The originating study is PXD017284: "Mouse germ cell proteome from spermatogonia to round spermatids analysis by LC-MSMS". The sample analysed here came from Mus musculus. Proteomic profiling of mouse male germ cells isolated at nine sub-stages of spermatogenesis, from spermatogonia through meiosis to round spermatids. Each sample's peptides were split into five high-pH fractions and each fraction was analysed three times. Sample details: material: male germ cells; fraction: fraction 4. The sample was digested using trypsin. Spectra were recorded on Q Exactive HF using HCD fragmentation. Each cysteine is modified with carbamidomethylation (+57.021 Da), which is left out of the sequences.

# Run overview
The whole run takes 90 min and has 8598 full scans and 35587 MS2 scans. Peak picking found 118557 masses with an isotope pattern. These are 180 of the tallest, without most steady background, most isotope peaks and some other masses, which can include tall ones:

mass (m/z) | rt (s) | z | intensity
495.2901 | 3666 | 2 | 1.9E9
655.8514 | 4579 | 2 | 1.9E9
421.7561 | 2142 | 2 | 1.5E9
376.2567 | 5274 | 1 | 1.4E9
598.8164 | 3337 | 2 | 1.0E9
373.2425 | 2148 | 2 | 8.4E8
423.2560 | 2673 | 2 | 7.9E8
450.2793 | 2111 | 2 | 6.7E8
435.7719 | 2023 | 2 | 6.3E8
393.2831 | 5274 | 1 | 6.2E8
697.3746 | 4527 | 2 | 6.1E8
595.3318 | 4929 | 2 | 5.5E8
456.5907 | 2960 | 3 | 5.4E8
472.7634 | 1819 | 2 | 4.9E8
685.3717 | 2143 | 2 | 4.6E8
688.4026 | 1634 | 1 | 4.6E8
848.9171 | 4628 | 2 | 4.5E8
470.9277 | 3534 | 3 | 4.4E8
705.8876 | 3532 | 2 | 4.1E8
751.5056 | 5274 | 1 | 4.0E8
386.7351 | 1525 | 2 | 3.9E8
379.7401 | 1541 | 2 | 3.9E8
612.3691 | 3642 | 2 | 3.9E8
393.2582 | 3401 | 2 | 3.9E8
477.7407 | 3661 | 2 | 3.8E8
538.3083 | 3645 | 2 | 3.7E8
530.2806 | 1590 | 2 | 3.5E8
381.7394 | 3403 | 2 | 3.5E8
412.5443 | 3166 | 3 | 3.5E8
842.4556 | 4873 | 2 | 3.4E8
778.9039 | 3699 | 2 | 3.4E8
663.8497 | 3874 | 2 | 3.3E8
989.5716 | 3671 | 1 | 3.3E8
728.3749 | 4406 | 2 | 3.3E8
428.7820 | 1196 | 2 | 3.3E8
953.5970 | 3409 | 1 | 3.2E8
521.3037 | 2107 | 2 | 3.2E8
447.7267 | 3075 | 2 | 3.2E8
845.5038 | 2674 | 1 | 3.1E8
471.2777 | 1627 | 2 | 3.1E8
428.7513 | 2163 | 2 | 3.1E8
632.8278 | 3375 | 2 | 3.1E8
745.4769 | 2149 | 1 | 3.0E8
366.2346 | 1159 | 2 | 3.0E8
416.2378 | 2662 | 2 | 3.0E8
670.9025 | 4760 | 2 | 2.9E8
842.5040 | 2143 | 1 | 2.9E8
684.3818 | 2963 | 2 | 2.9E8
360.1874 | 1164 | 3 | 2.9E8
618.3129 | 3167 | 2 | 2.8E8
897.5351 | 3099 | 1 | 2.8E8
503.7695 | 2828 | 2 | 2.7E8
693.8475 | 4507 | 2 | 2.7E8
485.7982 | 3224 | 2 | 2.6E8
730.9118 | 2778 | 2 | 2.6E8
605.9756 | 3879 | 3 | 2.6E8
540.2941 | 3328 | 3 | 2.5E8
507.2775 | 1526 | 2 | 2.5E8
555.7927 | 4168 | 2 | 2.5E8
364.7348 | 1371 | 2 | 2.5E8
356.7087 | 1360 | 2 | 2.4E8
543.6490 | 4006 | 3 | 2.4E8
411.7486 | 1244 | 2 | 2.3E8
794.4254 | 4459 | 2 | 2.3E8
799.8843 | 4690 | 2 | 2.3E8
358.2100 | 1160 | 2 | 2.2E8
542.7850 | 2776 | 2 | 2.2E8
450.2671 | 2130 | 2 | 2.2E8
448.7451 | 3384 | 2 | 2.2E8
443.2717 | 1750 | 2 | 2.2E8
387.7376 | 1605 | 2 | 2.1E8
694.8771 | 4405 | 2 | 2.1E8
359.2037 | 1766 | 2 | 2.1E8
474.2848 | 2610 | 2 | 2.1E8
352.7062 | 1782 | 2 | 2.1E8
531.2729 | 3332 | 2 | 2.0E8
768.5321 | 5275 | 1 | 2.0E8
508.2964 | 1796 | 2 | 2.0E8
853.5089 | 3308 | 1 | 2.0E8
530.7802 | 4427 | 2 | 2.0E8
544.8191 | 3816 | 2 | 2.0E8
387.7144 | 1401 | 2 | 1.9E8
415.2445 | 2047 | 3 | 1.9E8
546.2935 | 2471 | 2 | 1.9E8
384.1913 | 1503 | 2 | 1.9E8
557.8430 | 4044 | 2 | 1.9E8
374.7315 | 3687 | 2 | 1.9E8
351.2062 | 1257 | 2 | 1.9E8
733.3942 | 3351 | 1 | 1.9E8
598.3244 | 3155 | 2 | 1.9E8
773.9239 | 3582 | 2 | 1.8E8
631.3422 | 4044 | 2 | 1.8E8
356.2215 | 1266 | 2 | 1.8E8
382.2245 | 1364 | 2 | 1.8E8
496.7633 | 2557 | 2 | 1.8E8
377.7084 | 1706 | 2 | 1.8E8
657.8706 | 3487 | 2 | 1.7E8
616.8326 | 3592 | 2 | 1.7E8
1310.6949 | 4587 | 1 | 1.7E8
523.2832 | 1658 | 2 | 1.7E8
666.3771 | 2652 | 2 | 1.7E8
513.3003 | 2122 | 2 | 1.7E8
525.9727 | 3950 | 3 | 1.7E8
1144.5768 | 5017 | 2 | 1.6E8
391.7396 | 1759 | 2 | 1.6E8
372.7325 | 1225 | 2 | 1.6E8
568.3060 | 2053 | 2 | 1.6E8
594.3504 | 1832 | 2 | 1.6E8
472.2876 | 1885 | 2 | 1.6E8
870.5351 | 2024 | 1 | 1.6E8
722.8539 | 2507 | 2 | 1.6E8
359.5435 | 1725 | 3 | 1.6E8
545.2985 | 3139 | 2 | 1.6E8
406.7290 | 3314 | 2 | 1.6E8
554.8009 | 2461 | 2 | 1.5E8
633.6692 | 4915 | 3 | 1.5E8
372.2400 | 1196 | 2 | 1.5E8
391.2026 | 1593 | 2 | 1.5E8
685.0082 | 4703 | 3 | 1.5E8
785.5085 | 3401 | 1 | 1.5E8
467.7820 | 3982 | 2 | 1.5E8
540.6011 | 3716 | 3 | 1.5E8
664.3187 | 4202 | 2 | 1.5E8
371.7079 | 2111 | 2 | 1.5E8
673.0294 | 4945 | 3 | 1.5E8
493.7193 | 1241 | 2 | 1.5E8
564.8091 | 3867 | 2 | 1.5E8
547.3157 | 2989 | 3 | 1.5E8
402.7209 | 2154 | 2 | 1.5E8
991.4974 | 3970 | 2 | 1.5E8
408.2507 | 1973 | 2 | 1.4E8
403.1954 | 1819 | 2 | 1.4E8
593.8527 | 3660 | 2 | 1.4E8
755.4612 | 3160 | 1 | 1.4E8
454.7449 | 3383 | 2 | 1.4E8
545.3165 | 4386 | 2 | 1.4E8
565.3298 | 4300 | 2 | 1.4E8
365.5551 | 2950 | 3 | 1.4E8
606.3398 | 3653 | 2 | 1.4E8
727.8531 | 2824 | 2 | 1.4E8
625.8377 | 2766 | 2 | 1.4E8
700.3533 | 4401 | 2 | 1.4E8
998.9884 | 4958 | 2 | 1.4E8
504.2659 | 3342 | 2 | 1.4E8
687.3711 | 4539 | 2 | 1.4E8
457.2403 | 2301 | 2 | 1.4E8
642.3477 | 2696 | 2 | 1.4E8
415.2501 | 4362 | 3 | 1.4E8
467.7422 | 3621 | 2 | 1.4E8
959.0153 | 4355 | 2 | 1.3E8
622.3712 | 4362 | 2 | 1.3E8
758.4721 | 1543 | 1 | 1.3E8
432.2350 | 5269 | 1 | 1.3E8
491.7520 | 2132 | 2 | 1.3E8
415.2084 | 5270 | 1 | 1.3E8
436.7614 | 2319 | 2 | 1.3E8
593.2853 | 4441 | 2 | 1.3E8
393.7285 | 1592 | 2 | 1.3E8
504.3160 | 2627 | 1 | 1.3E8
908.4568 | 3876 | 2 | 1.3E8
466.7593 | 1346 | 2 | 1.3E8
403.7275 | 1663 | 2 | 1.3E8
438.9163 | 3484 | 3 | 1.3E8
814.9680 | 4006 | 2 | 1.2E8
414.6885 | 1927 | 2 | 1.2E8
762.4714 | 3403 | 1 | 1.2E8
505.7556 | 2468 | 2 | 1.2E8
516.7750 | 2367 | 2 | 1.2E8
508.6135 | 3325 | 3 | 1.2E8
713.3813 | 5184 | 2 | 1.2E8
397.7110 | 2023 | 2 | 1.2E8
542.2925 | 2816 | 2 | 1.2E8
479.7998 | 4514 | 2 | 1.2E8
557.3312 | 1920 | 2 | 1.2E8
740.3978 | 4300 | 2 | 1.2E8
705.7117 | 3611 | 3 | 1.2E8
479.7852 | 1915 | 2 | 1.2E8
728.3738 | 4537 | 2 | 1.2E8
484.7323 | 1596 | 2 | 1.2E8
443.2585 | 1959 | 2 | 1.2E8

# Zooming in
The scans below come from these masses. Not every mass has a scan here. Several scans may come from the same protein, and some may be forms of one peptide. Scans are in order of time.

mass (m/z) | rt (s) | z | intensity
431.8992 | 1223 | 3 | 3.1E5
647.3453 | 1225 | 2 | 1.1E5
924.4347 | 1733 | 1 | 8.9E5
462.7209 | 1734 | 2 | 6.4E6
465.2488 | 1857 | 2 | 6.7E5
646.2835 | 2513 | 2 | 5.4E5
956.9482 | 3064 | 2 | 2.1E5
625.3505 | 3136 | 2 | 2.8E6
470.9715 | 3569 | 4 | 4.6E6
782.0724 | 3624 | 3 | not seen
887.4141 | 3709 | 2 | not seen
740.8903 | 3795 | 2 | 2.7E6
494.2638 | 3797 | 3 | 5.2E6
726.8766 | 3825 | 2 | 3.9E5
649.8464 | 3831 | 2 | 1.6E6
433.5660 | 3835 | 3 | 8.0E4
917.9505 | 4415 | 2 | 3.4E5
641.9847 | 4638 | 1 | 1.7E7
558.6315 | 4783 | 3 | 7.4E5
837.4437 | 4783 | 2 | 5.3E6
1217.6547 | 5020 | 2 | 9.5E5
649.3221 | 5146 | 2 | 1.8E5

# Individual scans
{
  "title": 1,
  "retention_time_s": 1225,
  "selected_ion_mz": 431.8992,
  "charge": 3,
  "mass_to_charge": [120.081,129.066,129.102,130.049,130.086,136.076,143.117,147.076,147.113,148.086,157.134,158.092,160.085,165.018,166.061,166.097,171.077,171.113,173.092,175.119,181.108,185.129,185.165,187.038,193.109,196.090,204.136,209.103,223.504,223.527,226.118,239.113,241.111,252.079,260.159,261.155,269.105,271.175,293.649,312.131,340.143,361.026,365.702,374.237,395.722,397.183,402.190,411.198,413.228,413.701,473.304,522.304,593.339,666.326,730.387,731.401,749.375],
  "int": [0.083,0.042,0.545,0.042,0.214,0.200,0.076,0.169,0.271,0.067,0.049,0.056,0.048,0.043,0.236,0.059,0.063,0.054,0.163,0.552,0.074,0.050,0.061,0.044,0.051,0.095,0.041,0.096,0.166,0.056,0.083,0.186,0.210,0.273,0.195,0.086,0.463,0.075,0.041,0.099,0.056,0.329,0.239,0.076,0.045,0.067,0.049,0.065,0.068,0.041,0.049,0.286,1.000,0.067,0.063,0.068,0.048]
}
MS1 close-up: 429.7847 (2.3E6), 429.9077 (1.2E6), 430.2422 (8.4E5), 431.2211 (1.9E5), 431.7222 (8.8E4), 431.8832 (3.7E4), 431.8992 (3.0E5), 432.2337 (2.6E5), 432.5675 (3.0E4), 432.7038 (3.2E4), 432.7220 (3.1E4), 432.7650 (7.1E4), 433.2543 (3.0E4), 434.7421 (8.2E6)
Best hit: HTSALSSHVLNK (0.99)
Protein: DNA polymerase zeta catalytic subunit (Rev3l, Q61493)
Peak labels: y1-H2O = 129.102 | y1-NH3 = 130.086 | y1 = 147.113 | b2 = 239.113 | y2 = 261.155 | SSH internal = 312.131 | y3 = 374.237 | b4 = 397.183 | b8-H2O^2 = 402.190 | b8^2 = 411.198 | y4 = 473.304 | y5-NH3 = 593.339

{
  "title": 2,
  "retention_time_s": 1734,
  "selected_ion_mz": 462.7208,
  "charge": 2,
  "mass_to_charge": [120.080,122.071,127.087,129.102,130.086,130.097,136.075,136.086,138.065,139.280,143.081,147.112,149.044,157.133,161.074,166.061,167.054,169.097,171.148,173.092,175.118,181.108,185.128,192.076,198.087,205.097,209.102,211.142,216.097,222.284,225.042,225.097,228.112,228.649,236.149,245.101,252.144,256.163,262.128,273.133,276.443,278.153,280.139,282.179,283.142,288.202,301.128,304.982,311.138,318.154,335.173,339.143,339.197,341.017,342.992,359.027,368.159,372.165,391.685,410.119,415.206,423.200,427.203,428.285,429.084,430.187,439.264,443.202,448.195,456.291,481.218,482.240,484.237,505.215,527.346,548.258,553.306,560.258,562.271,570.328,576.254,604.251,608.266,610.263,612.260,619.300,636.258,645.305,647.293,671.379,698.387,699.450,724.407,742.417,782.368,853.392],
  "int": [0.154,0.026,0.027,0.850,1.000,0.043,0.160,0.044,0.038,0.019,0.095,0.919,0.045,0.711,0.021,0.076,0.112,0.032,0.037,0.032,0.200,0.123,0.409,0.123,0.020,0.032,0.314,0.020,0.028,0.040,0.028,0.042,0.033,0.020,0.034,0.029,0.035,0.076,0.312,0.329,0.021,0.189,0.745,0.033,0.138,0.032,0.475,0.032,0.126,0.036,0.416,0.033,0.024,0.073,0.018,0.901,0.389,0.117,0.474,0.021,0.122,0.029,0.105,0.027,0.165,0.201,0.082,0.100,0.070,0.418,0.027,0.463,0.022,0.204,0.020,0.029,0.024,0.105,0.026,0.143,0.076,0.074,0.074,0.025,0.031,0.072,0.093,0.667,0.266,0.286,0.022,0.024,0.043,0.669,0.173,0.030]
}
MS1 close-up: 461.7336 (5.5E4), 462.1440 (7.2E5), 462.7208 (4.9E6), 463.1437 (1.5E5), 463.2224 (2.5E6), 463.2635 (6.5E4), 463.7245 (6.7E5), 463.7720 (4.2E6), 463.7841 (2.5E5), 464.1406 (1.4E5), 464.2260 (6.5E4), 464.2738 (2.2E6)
Best hit: AAHYFGMK (0.99)
Protein: Sphingosine-1-phosphate lyase 1 (Sgpl1, Q8R0X7)
Peak labels: immonium F = 120.080 | y1-H2O = 129.102 | y1-NH3 = 130.086 | immonium Y = 136.075 | b2 = 143.081 | y1 = 147.112 | a3 = 252.144 | b3-H2O = 262.128 | y2 = 278.153 | b3 = 280.139 | y3 = 335.173 | YFG internal = 368.159 | AHY internal = 372.165 | y6^2 = 391.685 | a4 = 415.206 | y7^2 = 427.203 | b4 = 443.202 | HYF internal = 448.195 | y4 = 482.240 | HYFG internal = 505.215 | a6 = 619.300 | y5 = 645.305 | b6 = 647.293 | y6 = 782.368 | y7 = 853.392

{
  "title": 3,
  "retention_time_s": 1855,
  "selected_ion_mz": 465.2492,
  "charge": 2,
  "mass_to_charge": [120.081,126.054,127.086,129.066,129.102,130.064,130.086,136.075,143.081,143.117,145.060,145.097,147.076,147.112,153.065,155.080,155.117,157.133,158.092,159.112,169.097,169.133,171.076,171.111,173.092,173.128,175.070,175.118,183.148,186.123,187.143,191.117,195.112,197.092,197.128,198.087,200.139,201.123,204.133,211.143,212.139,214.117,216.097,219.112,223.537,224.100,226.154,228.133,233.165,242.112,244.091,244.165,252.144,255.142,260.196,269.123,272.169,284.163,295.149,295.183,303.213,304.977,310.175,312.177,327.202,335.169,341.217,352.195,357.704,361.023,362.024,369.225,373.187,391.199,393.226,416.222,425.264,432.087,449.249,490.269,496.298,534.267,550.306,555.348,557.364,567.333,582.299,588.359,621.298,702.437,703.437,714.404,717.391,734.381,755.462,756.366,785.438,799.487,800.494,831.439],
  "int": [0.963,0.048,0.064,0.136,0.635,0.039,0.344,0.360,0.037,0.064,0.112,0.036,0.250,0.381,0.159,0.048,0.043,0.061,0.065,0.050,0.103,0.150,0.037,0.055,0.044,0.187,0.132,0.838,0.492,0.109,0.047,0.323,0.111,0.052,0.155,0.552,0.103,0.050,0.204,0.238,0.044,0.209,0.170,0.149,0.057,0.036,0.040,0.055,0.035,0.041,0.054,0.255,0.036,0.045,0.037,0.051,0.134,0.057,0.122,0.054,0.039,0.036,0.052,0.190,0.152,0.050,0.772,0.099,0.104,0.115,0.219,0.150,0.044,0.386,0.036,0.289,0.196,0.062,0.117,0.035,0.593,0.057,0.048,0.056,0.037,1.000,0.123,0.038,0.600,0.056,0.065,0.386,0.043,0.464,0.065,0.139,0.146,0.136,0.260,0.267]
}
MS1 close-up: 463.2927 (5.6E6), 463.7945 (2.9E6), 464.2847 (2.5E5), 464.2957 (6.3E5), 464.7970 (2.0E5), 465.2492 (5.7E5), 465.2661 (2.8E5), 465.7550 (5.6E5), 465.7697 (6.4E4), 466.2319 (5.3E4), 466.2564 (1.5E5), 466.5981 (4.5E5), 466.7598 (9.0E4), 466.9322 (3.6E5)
Best hit: GSAFAALHR (0.99)
Protein: Bromodomain and WD repeat-containing protein 1 (Brwd1, Q921C3) (or a close relative)
Peak labels: immonium F = 120.081 | b2 = 145.060 | y1-NH3 = 158.092 | y1 = 175.118 | b3-H2O = 198.087 | b3 = 216.097 | y2-NH3 = 295.149 | y2 = 312.177 | y6^2 = 357.704 | y7^2 = 393.226 | y3 = 425.264 | y4 = 496.298 | y5-NH3 = 550.306 | y5 = 567.333 | y6 = 714.404 | y7 = 785.438

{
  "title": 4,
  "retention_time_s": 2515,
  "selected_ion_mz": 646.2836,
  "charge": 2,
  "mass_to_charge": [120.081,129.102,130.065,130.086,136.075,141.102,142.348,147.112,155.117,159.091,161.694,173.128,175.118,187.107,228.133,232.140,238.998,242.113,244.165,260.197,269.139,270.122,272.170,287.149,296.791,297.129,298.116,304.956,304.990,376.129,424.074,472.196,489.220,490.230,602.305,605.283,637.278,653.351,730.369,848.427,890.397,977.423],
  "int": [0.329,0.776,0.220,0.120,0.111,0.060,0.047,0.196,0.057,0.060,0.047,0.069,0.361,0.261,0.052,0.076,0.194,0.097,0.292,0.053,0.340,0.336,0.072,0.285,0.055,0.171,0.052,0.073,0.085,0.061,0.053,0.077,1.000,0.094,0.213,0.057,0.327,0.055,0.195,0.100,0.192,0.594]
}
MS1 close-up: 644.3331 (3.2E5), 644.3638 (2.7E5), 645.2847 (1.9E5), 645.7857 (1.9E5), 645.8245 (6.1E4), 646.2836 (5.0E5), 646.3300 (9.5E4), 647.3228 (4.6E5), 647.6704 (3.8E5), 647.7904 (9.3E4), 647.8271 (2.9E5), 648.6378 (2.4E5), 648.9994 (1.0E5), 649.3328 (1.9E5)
Best hit: QWSCQLPCGR (0.99)
Protein: Nuclear transcription factor, X-box binding-like 1 (Nfxl1, E9Q8I7)
Peak labels: immonium W = 159.091 | y1 = 175.118 | y2 = 232.140 | a2 = 287.149 | b2-H2O = 297.129 | b2-NH3 = 298.116 | SCQ internal = 376.129 | y4-NH3 = 472.196 | y4 = 489.220 | y5 = 602.305 | prec-H2O^2 = 637.278 | y6 = 730.369 | y7 = 890.397 | y8 = 977.423

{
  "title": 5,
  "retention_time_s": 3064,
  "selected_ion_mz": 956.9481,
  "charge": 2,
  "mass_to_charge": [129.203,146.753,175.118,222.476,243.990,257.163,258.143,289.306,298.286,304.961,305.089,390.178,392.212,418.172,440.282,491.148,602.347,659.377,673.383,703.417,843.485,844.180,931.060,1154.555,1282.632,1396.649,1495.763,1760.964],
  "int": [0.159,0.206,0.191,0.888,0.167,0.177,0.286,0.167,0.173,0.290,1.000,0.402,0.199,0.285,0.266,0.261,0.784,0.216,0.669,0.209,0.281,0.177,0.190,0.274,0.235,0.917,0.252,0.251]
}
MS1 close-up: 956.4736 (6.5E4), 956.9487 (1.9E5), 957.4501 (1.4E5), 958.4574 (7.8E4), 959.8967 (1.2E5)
Best hit: CSGLVNQSNMYGQVTVR (0.90)
Protein: Large ribosomal subunit protein mL45 (Mrpl45, Q9D0Q7)
Peak labels: y1 = 175.118 | y2-NH3 = 257.163 | SGL internal = 258.143 | b3 = 305.089 | a4 = 390.178 | b4 = 418.172 | y6 = 659.377 | y10 = 1154.555 | y12 = 1396.649

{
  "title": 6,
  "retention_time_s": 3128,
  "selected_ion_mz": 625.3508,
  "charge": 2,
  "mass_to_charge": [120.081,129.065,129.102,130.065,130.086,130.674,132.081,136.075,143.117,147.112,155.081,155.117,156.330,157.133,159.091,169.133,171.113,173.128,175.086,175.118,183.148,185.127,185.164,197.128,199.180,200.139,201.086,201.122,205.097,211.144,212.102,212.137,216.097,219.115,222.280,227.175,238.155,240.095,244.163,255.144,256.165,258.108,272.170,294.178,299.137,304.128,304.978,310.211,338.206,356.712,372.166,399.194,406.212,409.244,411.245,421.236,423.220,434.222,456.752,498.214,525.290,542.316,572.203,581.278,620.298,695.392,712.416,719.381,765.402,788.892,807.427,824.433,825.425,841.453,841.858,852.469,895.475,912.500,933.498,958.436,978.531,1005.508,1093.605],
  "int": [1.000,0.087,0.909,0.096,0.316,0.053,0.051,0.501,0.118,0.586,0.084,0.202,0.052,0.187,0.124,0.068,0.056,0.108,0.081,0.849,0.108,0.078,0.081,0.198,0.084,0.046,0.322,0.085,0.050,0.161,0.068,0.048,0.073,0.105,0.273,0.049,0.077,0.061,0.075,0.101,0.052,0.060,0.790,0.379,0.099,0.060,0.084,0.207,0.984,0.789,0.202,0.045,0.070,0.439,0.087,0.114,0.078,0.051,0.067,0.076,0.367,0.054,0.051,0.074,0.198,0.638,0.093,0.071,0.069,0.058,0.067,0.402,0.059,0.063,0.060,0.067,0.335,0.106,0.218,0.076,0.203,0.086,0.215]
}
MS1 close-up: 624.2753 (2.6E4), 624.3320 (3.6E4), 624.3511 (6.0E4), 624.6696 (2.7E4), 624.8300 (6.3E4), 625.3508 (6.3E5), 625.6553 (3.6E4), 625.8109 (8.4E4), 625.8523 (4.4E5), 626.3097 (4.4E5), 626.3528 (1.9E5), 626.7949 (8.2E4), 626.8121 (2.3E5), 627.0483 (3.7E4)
Best hit: [-17.0265]-QLLAEGINRPR (0.99)
Protein: DNA topoisomerase 3-beta-1 (Top3b, Q9Z321)
Peak labels: GI-CO internal = 143.117 | LA-CO internal = 157.133 | GI internal = 171.113 | y1 = 175.118 | LA internal = 185.127 | a2 = 197.128 | LL-CO internal = 199.180 | AE internal = 201.086 | LL internal = 227.175 | AEG-H2O internal = 240.095 | y2-NH3 = 255.144 | AEG internal = 258.108 | y2 = 272.170 | a3 = 310.211 | b3 = 338.206 | y6^2 = 356.712 | b4 = 409.244 | y3-NH3 = 411.245 | y7^2 = 421.236 | y8^2 = 456.752 | y4-NH3 = 525.290 | y4 = 542.316 | y6-NH3 = 695.392 | y6 = 712.416 | y7-NH3 = 824.433 | y7 = 841.453 | y8-NH3 = 895.475 | y8 = 912.500 | b9 = 978.531
Apparently also in the isolation window: M[+15.9949]VNHFIAEFK [z=2] - y1 = 147.112 | y2 = 294.178 | y3 = 423.220 | b4 = 498.214 | b8 = 958.436 | y8 = 1005.508

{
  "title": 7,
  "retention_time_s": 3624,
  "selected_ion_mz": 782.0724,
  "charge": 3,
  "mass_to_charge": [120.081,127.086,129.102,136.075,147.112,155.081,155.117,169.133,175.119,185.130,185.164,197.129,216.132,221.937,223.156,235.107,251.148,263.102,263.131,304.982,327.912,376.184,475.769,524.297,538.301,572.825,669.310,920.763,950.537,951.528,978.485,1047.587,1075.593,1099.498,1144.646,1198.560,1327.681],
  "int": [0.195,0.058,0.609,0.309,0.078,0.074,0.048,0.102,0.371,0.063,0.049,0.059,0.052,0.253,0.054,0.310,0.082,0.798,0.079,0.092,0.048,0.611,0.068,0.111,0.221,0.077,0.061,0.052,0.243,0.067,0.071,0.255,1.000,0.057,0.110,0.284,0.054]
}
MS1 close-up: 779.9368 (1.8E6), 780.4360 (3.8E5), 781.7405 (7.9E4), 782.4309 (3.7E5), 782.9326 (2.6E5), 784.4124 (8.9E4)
Best hit: GRPPEMPVNYGPPPSLVEIHR as its M+2 isotope (0.90)
Protein: Bromodomain and WD repeat-containing protein 1 (Brwd1, Q921C3)
Peak labels: immonium Y = 136.075 | y1 = 175.119 | y8^2 = 475.769 | y9^2 = 524.297 | y10^2 = 572.825 | y8 = 950.537 | b9 = 978.485 | y9 = 1047.587 | y10 = 1144.646 | b11 = 1198.560

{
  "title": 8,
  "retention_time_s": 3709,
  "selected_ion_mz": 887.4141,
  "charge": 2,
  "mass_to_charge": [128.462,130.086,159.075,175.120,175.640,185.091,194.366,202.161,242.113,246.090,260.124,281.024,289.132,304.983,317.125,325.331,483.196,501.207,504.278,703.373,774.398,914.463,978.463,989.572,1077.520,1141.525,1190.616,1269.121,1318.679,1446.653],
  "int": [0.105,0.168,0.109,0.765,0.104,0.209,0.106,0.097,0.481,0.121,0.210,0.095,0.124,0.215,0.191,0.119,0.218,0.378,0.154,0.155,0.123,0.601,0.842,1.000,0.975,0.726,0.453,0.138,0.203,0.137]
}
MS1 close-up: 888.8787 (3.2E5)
Best hit: TTGMGAIYGM[+15.9949]AQATIDR as its M+1 isotope (0.90)
Protein: Sphingosine-1-phosphate lyase 1 (Sgpl1, Q8R0X7)
Peak labels: TG internal = 159.075 | y1 = 175.120 | b2-H2O = 185.091 | b3-H2O = 242.113 | GMG internal = 246.090 | b3 = 260.124 | GMGA internal = 317.125 | b6-H2O = 501.207 | y4 = 504.278 | y6 = 703.373 | y7 = 774.398 | y9-CH4SO = 914.463 | y9 = 978.463 | y10 = 1141.525 | y11-CH4SO = 1190.616 | y13-CH4SO = 1318.679

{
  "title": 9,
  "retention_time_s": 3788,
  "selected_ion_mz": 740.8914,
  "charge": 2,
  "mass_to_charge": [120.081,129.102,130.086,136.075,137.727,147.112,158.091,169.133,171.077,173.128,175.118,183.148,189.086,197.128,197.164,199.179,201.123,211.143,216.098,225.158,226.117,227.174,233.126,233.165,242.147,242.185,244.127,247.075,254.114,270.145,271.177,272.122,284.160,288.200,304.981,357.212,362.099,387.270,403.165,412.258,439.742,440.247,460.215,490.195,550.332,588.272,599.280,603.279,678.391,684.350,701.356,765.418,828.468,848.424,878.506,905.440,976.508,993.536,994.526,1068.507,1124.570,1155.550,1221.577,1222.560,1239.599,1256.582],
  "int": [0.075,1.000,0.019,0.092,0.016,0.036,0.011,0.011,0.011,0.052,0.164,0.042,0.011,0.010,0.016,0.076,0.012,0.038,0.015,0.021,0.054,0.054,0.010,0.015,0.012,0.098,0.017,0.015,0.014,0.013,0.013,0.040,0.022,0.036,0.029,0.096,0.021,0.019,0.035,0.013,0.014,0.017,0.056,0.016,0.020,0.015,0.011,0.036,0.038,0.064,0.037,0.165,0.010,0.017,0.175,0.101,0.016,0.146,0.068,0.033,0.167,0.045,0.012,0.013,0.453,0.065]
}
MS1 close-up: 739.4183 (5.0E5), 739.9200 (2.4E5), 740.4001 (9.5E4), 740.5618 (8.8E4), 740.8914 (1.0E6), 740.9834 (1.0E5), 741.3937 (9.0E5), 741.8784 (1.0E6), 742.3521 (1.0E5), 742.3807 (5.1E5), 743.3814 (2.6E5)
Best hit: LKDMDLSQYVIR (0.99)
Protein: RNA cytidine acetyltransferase (Nat10, Q8K224)
Peak labels: immonium Y = 136.075 | y1-NH3 = 158.091 | LS-CO internal = 173.128 | y1 = 175.118 | LS internal = 201.123 | SQ internal = 216.098 | b2-NH3 = 225.158 | b2 = 242.185 | KD internal = 244.127 | DM internal = 247.075 | y2-NH3 = 271.177 | y2 = 288.200 | b3 = 357.212 | DMD internal = 362.099 | y3 = 387.270 | KDMD internal = 490.195 | y4 = 550.332 | b5 = 603.279 | y5 = 678.391 | y11^2 = 684.350 | y6 = 765.418 | y7 = 878.506 | y8-NH3 = 976.508 | y8 = 993.536 | y9 = 1124.570 | y10-H2O = 1221.577 | y10 = 1239.599

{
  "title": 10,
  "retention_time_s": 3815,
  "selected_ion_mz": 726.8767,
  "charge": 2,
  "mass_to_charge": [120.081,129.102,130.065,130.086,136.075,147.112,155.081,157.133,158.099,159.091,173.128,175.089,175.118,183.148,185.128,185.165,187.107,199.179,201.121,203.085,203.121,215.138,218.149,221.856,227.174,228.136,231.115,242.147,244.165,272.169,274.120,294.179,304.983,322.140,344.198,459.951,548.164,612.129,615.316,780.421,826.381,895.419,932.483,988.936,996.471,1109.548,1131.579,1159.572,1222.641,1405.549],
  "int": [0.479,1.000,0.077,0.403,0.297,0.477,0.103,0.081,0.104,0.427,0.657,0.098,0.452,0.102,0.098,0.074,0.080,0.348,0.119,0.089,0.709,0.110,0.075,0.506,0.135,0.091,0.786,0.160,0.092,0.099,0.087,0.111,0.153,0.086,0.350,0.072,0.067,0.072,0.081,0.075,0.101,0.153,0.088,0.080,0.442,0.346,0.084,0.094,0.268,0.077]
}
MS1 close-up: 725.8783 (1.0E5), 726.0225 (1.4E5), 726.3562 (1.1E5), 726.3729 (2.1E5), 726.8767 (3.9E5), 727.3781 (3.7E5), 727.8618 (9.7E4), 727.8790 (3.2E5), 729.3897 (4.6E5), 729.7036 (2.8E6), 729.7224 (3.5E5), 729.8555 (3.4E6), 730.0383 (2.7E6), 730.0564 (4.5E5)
Best hit: MVIITGPPEAQFK with a sodium ion in place of a proton (+21.982 Da) (unlocalised) (0.90)
Protein: Insulin-like growth factor 2 mRNA-binding protein 2 (Igf2bp2, Q5SF07) (or a close relative)
Peak labels: immonium F = 120.081 | y1-H2O = 129.102 | y1-NH3 = 130.086 | y1 = 147.112 | GP internal = 155.081 | II-CO internal = 199.179 | a2 = 203.121 | IT internal = 215.138 | II internal = 227.174 | b2 = 231.115 | y2 = 294.179 | b3 = 344.198 | y8 = 895.419 | y9 = 996.471 | y10 = 1109.548 | a11 = 1131.579 | b11 = 1159.572 | y11 = 1222.641

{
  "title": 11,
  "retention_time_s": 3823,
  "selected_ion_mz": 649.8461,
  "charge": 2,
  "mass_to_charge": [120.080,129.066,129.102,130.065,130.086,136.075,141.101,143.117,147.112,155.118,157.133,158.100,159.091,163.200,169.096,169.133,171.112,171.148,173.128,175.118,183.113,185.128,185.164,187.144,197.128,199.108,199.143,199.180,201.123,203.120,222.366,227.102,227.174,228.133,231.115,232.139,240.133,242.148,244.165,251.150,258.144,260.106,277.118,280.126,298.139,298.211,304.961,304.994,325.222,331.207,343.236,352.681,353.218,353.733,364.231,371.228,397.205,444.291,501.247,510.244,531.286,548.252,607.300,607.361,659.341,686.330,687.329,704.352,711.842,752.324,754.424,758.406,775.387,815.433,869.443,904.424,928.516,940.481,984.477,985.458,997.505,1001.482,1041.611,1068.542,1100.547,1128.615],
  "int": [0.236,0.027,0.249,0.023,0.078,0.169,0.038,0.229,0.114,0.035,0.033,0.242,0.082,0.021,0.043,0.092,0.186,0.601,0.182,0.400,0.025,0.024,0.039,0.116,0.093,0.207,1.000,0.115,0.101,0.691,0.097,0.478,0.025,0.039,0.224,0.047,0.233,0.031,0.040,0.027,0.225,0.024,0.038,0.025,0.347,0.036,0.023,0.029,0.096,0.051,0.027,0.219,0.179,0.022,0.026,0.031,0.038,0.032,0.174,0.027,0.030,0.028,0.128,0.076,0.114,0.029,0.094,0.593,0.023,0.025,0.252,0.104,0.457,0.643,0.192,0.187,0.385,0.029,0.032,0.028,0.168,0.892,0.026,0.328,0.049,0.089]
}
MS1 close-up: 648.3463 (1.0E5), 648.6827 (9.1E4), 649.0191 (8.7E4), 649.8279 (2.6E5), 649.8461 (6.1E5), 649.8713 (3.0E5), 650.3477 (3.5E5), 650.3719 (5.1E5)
Best hit: VVVPEAPPGMFR (0.99)
Protein: Bromodomain and WD repeat-containing protein 1 (Brwd1, Q921C3)
Peak labels: immonium F = 120.080 | a2 = 171.148 | y1 = 175.118 | b2 = 199.143 | PEA-H2O internal = 280.126 | PEA internal = 298.139 | b3 = 298.211 | y6^2 = 352.681 | VPEA internal = 397.205 | y9^2 = 501.247 | y4 = 510.244 | y5 = 607.300 | y6-NH3 = 687.329 | y6 = 704.352 | y7 = 775.387 | y8 = 904.424 | y9 = 1001.482 | y10 = 1100.547
Apparently also in the isolation window: GLSIIGVQQIDR [z=2] - b2 = 171.112 | b3 = 258.144 | b4 = 371.228 | y4 = 531.286 | y5 = 659.341 | y7 = 815.433 | y8 = 928.516

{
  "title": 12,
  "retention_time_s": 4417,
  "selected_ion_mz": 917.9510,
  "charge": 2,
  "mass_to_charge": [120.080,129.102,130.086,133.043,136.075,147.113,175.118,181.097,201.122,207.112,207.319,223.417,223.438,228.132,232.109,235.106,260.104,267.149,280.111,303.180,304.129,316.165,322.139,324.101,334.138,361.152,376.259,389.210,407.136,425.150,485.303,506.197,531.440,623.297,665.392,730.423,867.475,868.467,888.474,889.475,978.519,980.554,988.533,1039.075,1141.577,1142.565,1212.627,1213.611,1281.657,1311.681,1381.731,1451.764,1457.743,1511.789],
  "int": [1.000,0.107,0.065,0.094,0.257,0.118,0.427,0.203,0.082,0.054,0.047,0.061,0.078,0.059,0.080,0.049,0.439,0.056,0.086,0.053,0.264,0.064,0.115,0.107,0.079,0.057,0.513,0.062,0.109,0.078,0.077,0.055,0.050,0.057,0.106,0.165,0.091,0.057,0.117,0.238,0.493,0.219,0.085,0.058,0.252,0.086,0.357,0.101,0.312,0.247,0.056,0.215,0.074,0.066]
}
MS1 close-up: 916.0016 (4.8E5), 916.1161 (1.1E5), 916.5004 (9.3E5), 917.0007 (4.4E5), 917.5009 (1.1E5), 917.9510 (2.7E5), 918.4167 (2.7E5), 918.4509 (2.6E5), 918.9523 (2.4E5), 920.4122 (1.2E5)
Best hit: YCTVVAYPTDLYTIR (0.99)
Protein: Bromodomain and WD repeat-containing protein 1 (Brwd1, Q921C3)
Peak labels: immonium C(cam) = 133.043 | immonium Y = 136.075 | y1 = 175.118 | b2 = 324.101 | CTV internal = 361.152 | b3-H2O = 407.136 | b3 = 425.150 | b4-H2O = 506.197 | b5 = 623.297 | y5 = 665.392 | y8 = 978.519 | y9 = 1141.577 | y10 = 1212.627 | y11 = 1311.681 | y13 = 1511.789

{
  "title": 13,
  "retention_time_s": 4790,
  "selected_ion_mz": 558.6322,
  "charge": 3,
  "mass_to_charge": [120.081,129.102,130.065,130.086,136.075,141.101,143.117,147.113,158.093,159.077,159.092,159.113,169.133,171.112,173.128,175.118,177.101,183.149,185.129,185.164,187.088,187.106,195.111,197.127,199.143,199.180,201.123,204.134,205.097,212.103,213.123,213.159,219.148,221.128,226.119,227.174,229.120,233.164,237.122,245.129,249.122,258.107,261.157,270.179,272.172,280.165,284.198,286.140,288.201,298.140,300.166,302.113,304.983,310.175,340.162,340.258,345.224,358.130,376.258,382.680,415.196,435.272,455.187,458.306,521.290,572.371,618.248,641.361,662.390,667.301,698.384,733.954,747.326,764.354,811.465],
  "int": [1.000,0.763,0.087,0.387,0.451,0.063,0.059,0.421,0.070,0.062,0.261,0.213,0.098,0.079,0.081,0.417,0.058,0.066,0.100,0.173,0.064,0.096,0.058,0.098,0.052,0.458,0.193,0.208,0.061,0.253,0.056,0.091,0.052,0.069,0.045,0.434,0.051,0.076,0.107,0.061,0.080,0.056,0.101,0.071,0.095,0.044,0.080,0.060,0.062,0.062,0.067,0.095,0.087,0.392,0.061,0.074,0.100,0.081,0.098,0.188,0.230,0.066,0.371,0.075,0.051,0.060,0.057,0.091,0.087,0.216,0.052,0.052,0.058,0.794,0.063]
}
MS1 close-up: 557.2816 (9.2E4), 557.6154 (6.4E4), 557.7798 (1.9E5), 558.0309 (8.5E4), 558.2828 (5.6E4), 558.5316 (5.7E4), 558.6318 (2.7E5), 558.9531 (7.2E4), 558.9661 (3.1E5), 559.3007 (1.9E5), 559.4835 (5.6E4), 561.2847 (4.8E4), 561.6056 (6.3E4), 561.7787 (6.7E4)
Best hit: IILWDIGVPNQDYK (0.99)
Protein: Leucine-rich repeat and WD repeat-containing protein 1 (LRWD1, Q8BUI3)
Peak labels: y1-H2O = 129.102 | y1-NH3 = 130.086 | immonium Y = 136.075 | y1 = 147.113 | immonium W = 159.092 | a2 = 199.180 | b2 = 227.174 | IGV internal = 270.179 | DIG internal = 286.140 | y2 = 310.175 | PNQ internal = 340.162 | b3 = 340.258 | y6^2 = 382.680 | LWD internal = 415.196 | PNQD internal = 455.187 | PNQDY internal = 618.248 | b5 = 641.361 | y5 = 667.301 | y6-NH3 = 747.326 | y6 = 764.354 | b7 = 811.465

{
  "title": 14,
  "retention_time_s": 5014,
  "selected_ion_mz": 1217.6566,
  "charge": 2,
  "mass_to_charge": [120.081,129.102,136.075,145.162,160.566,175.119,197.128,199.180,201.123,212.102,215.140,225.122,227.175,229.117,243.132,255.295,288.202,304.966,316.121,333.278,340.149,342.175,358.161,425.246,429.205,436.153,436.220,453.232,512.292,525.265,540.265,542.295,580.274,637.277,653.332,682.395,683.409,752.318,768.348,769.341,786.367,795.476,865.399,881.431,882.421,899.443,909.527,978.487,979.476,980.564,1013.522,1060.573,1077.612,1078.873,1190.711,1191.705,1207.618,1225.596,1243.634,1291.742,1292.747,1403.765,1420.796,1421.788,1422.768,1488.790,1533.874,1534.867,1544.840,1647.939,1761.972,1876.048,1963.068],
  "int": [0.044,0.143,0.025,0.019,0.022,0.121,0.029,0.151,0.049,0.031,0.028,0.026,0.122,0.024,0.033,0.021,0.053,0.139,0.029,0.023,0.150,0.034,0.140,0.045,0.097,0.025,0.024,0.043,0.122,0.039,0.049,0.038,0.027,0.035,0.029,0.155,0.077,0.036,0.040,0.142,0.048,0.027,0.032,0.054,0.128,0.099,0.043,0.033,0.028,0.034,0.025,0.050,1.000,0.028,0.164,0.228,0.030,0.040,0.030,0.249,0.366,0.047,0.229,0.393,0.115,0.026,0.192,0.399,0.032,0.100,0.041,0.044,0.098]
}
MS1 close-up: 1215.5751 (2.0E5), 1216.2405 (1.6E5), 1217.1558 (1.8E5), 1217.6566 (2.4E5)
Best hit: ELDLSNNLLETLPANLGLSHLR as its M+2 isotope (0.99)
Protein: Leucine-rich repeat and WD repeat-containing protein 1 (LRWD1, Q8BUI3)
Peak labels: y1 = 175.119 | LL-CO internal = 199.180 | LS internal = 201.123 | a2 = 215.140 | b2-H2O = 225.122 | LL internal = 227.175 | LD internal = 229.117 | b2 = 243.132 | y2 = 288.202 | b3-H2O = 340.149 | NNL internal = 342.175 | b3 = 358.161 | LSNN internal = 429.205 | b4-H2O = 453.232 | y4 = 512.292 | b5-H2O = 540.265 | y6 = 682.395 | b7-H2O = 768.348 | b7-NH3 = 769.341 | b7 = 786.367 | y7 = 795.476 | b8-H2O = 881.431 | b8-NH3 = 882.421 | b8 = 899.443 | y8 = 909.527 | y9 = 980.564 | y10-NH3 = 1060.573 | y10 = 1077.612 | y11 = 1190.711 | y11 13C = 1191.705 | b11-NH3 = 1225.596 | y12 = 1291.742 | y12 13C = 1292.747 | y13-NH3 = 1403.765 | y13 = 1420.796 | y13 13C = 1421.788 | y14 = 1533.874 | y14 13C = 1534.867

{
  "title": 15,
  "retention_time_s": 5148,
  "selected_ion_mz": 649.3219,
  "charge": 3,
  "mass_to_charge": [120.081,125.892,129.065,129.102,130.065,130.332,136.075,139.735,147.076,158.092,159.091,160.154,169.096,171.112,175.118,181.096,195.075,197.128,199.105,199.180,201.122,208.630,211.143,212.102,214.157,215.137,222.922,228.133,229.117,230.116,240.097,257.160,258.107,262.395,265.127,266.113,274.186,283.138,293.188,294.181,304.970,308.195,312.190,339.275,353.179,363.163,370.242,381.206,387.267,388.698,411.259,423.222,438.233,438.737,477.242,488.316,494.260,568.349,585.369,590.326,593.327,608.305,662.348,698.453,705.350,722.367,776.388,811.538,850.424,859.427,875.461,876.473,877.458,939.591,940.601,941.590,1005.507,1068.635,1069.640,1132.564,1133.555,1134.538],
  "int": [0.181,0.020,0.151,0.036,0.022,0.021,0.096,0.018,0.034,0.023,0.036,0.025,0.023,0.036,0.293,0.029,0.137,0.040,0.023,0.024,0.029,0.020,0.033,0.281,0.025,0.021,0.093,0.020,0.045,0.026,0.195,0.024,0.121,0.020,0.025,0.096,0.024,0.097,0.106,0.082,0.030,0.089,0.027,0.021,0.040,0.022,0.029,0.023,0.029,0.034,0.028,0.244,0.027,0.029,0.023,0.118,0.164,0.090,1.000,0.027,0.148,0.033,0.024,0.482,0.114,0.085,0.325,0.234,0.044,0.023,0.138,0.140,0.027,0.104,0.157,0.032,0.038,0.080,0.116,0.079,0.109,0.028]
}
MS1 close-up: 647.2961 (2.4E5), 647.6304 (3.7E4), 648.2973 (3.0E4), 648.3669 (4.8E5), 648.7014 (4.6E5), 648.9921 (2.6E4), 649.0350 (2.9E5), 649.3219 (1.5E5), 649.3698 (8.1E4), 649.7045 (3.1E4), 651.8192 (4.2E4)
Best hit: IDELFHSTQVSEQKQ[+0.9840]R (0.20) / IDELFHSTQVSEQ[+0.9840]KQR (0.10) / another sequence or form (0.70)
Too few site-determining ions to place the modification firmly.
Protein: Polyamine-modulated factor 1-binding protein 1 (Pmfbp1, Q9WVQ0), if the peptide is right
Peak labels under the best match: immonium F = 120.081 | y1-NH3 = 158.092 | y1 = 175.118 | a2 = 201.122 | b2 = 229.117 | y6^2 = 388.698 | y7^2 = 438.233 | y7^2 13C = 438.737 | y6 = 776.388 | y14-H2O^2 = 850.424 | y14^2 = 859.427 | y7 = 875.461

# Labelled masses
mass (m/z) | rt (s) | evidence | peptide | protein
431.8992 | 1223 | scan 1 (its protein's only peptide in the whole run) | HTSALSSHVLNK | Rev3l (rests on one peptide)
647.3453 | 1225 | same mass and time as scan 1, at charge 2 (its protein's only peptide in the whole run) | HTSALSSHVLNK | Rev3l (rests on one peptide)
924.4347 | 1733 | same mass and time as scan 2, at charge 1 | AAHYFGMK | Sgpl1
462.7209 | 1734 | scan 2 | AAHYFGMK | Sgpl1
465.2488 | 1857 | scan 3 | GSAFAALHR | Brwd1 (or a close relative)
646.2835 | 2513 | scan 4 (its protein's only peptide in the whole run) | QWSCQLPCGR | Nfxl1 (rests on one peptide)
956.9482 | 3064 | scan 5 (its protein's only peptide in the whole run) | CSGLVNQSNMYGQVTVR | Mrpl45 (rests on one peptide)
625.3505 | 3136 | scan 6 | [-17.0265]-QLLAEGINRPR | Top3b
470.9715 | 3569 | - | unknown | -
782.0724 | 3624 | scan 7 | GRPPEMPVNYGPPPSLVEIHR as its M+2 isotope | Brwd1
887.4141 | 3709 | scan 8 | TTGMGAIYGM[+15.9949]AQATIDR as its M+1 isotope | Sgpl1
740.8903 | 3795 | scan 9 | LKDMDLSQYVIR | Nat10
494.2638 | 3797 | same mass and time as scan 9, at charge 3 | LKDMDLSQYVIR | Nat10
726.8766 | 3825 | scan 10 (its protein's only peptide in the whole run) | MVIITGPPEAQFK and a sodium ion in place of a proton (+21.982 Da), position not fixed by the fragments | Igf2bp2 (or a close relative) (rests on one peptide)
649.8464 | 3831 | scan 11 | VVVPEAPPGMFR | Brwd1
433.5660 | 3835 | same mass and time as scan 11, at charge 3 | VVVPEAPPGMFR | Brwd1
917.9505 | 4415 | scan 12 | YCTVVAYPTDLYTIR | Brwd1
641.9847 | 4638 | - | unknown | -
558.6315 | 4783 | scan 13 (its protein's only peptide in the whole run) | IILWDIGVPNQDYK | LRWD1 (rests on one peptide)
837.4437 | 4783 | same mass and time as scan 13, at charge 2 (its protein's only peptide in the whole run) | IILWDIGVPNQDYK | LRWD1 (rests on one peptide)
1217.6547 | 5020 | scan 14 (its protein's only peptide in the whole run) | ELDLSNNLLETLPANLGLSHLR as its M+2 isotope | LRWD1 (rests on one peptide)
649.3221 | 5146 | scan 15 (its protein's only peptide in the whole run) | IDELFHSTQVSEQKQ[+0.9840]R (only a guess) | Pmfbp1, if the peptide is right (rests on one peptide)

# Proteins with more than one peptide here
- Scans 2 and 8: 2 peptides of Sphingosine-1-phosphate lyase 1 (Sgpl1, Q8R0X7). These scans cover residues 248-255 and 519-535 of its 568 residues.
- Scans 3, 7, 11 and 12: 4 peptides of Bromodomain and WD repeat-containing protein 1 (Brwd1, Q921C3). These scans cover residues 125-154, 742-753 and 1198-1212 of its 2304 residues. 1 of the peptides could also come from a close relative.
- Scans 13 and 14: 2 peptides of Leucine-rich repeat and WD repeat-containing protein 1 (LRWD1, Q8BUI3). These scans cover residues 51-72 and 419-432 of its 648 residues.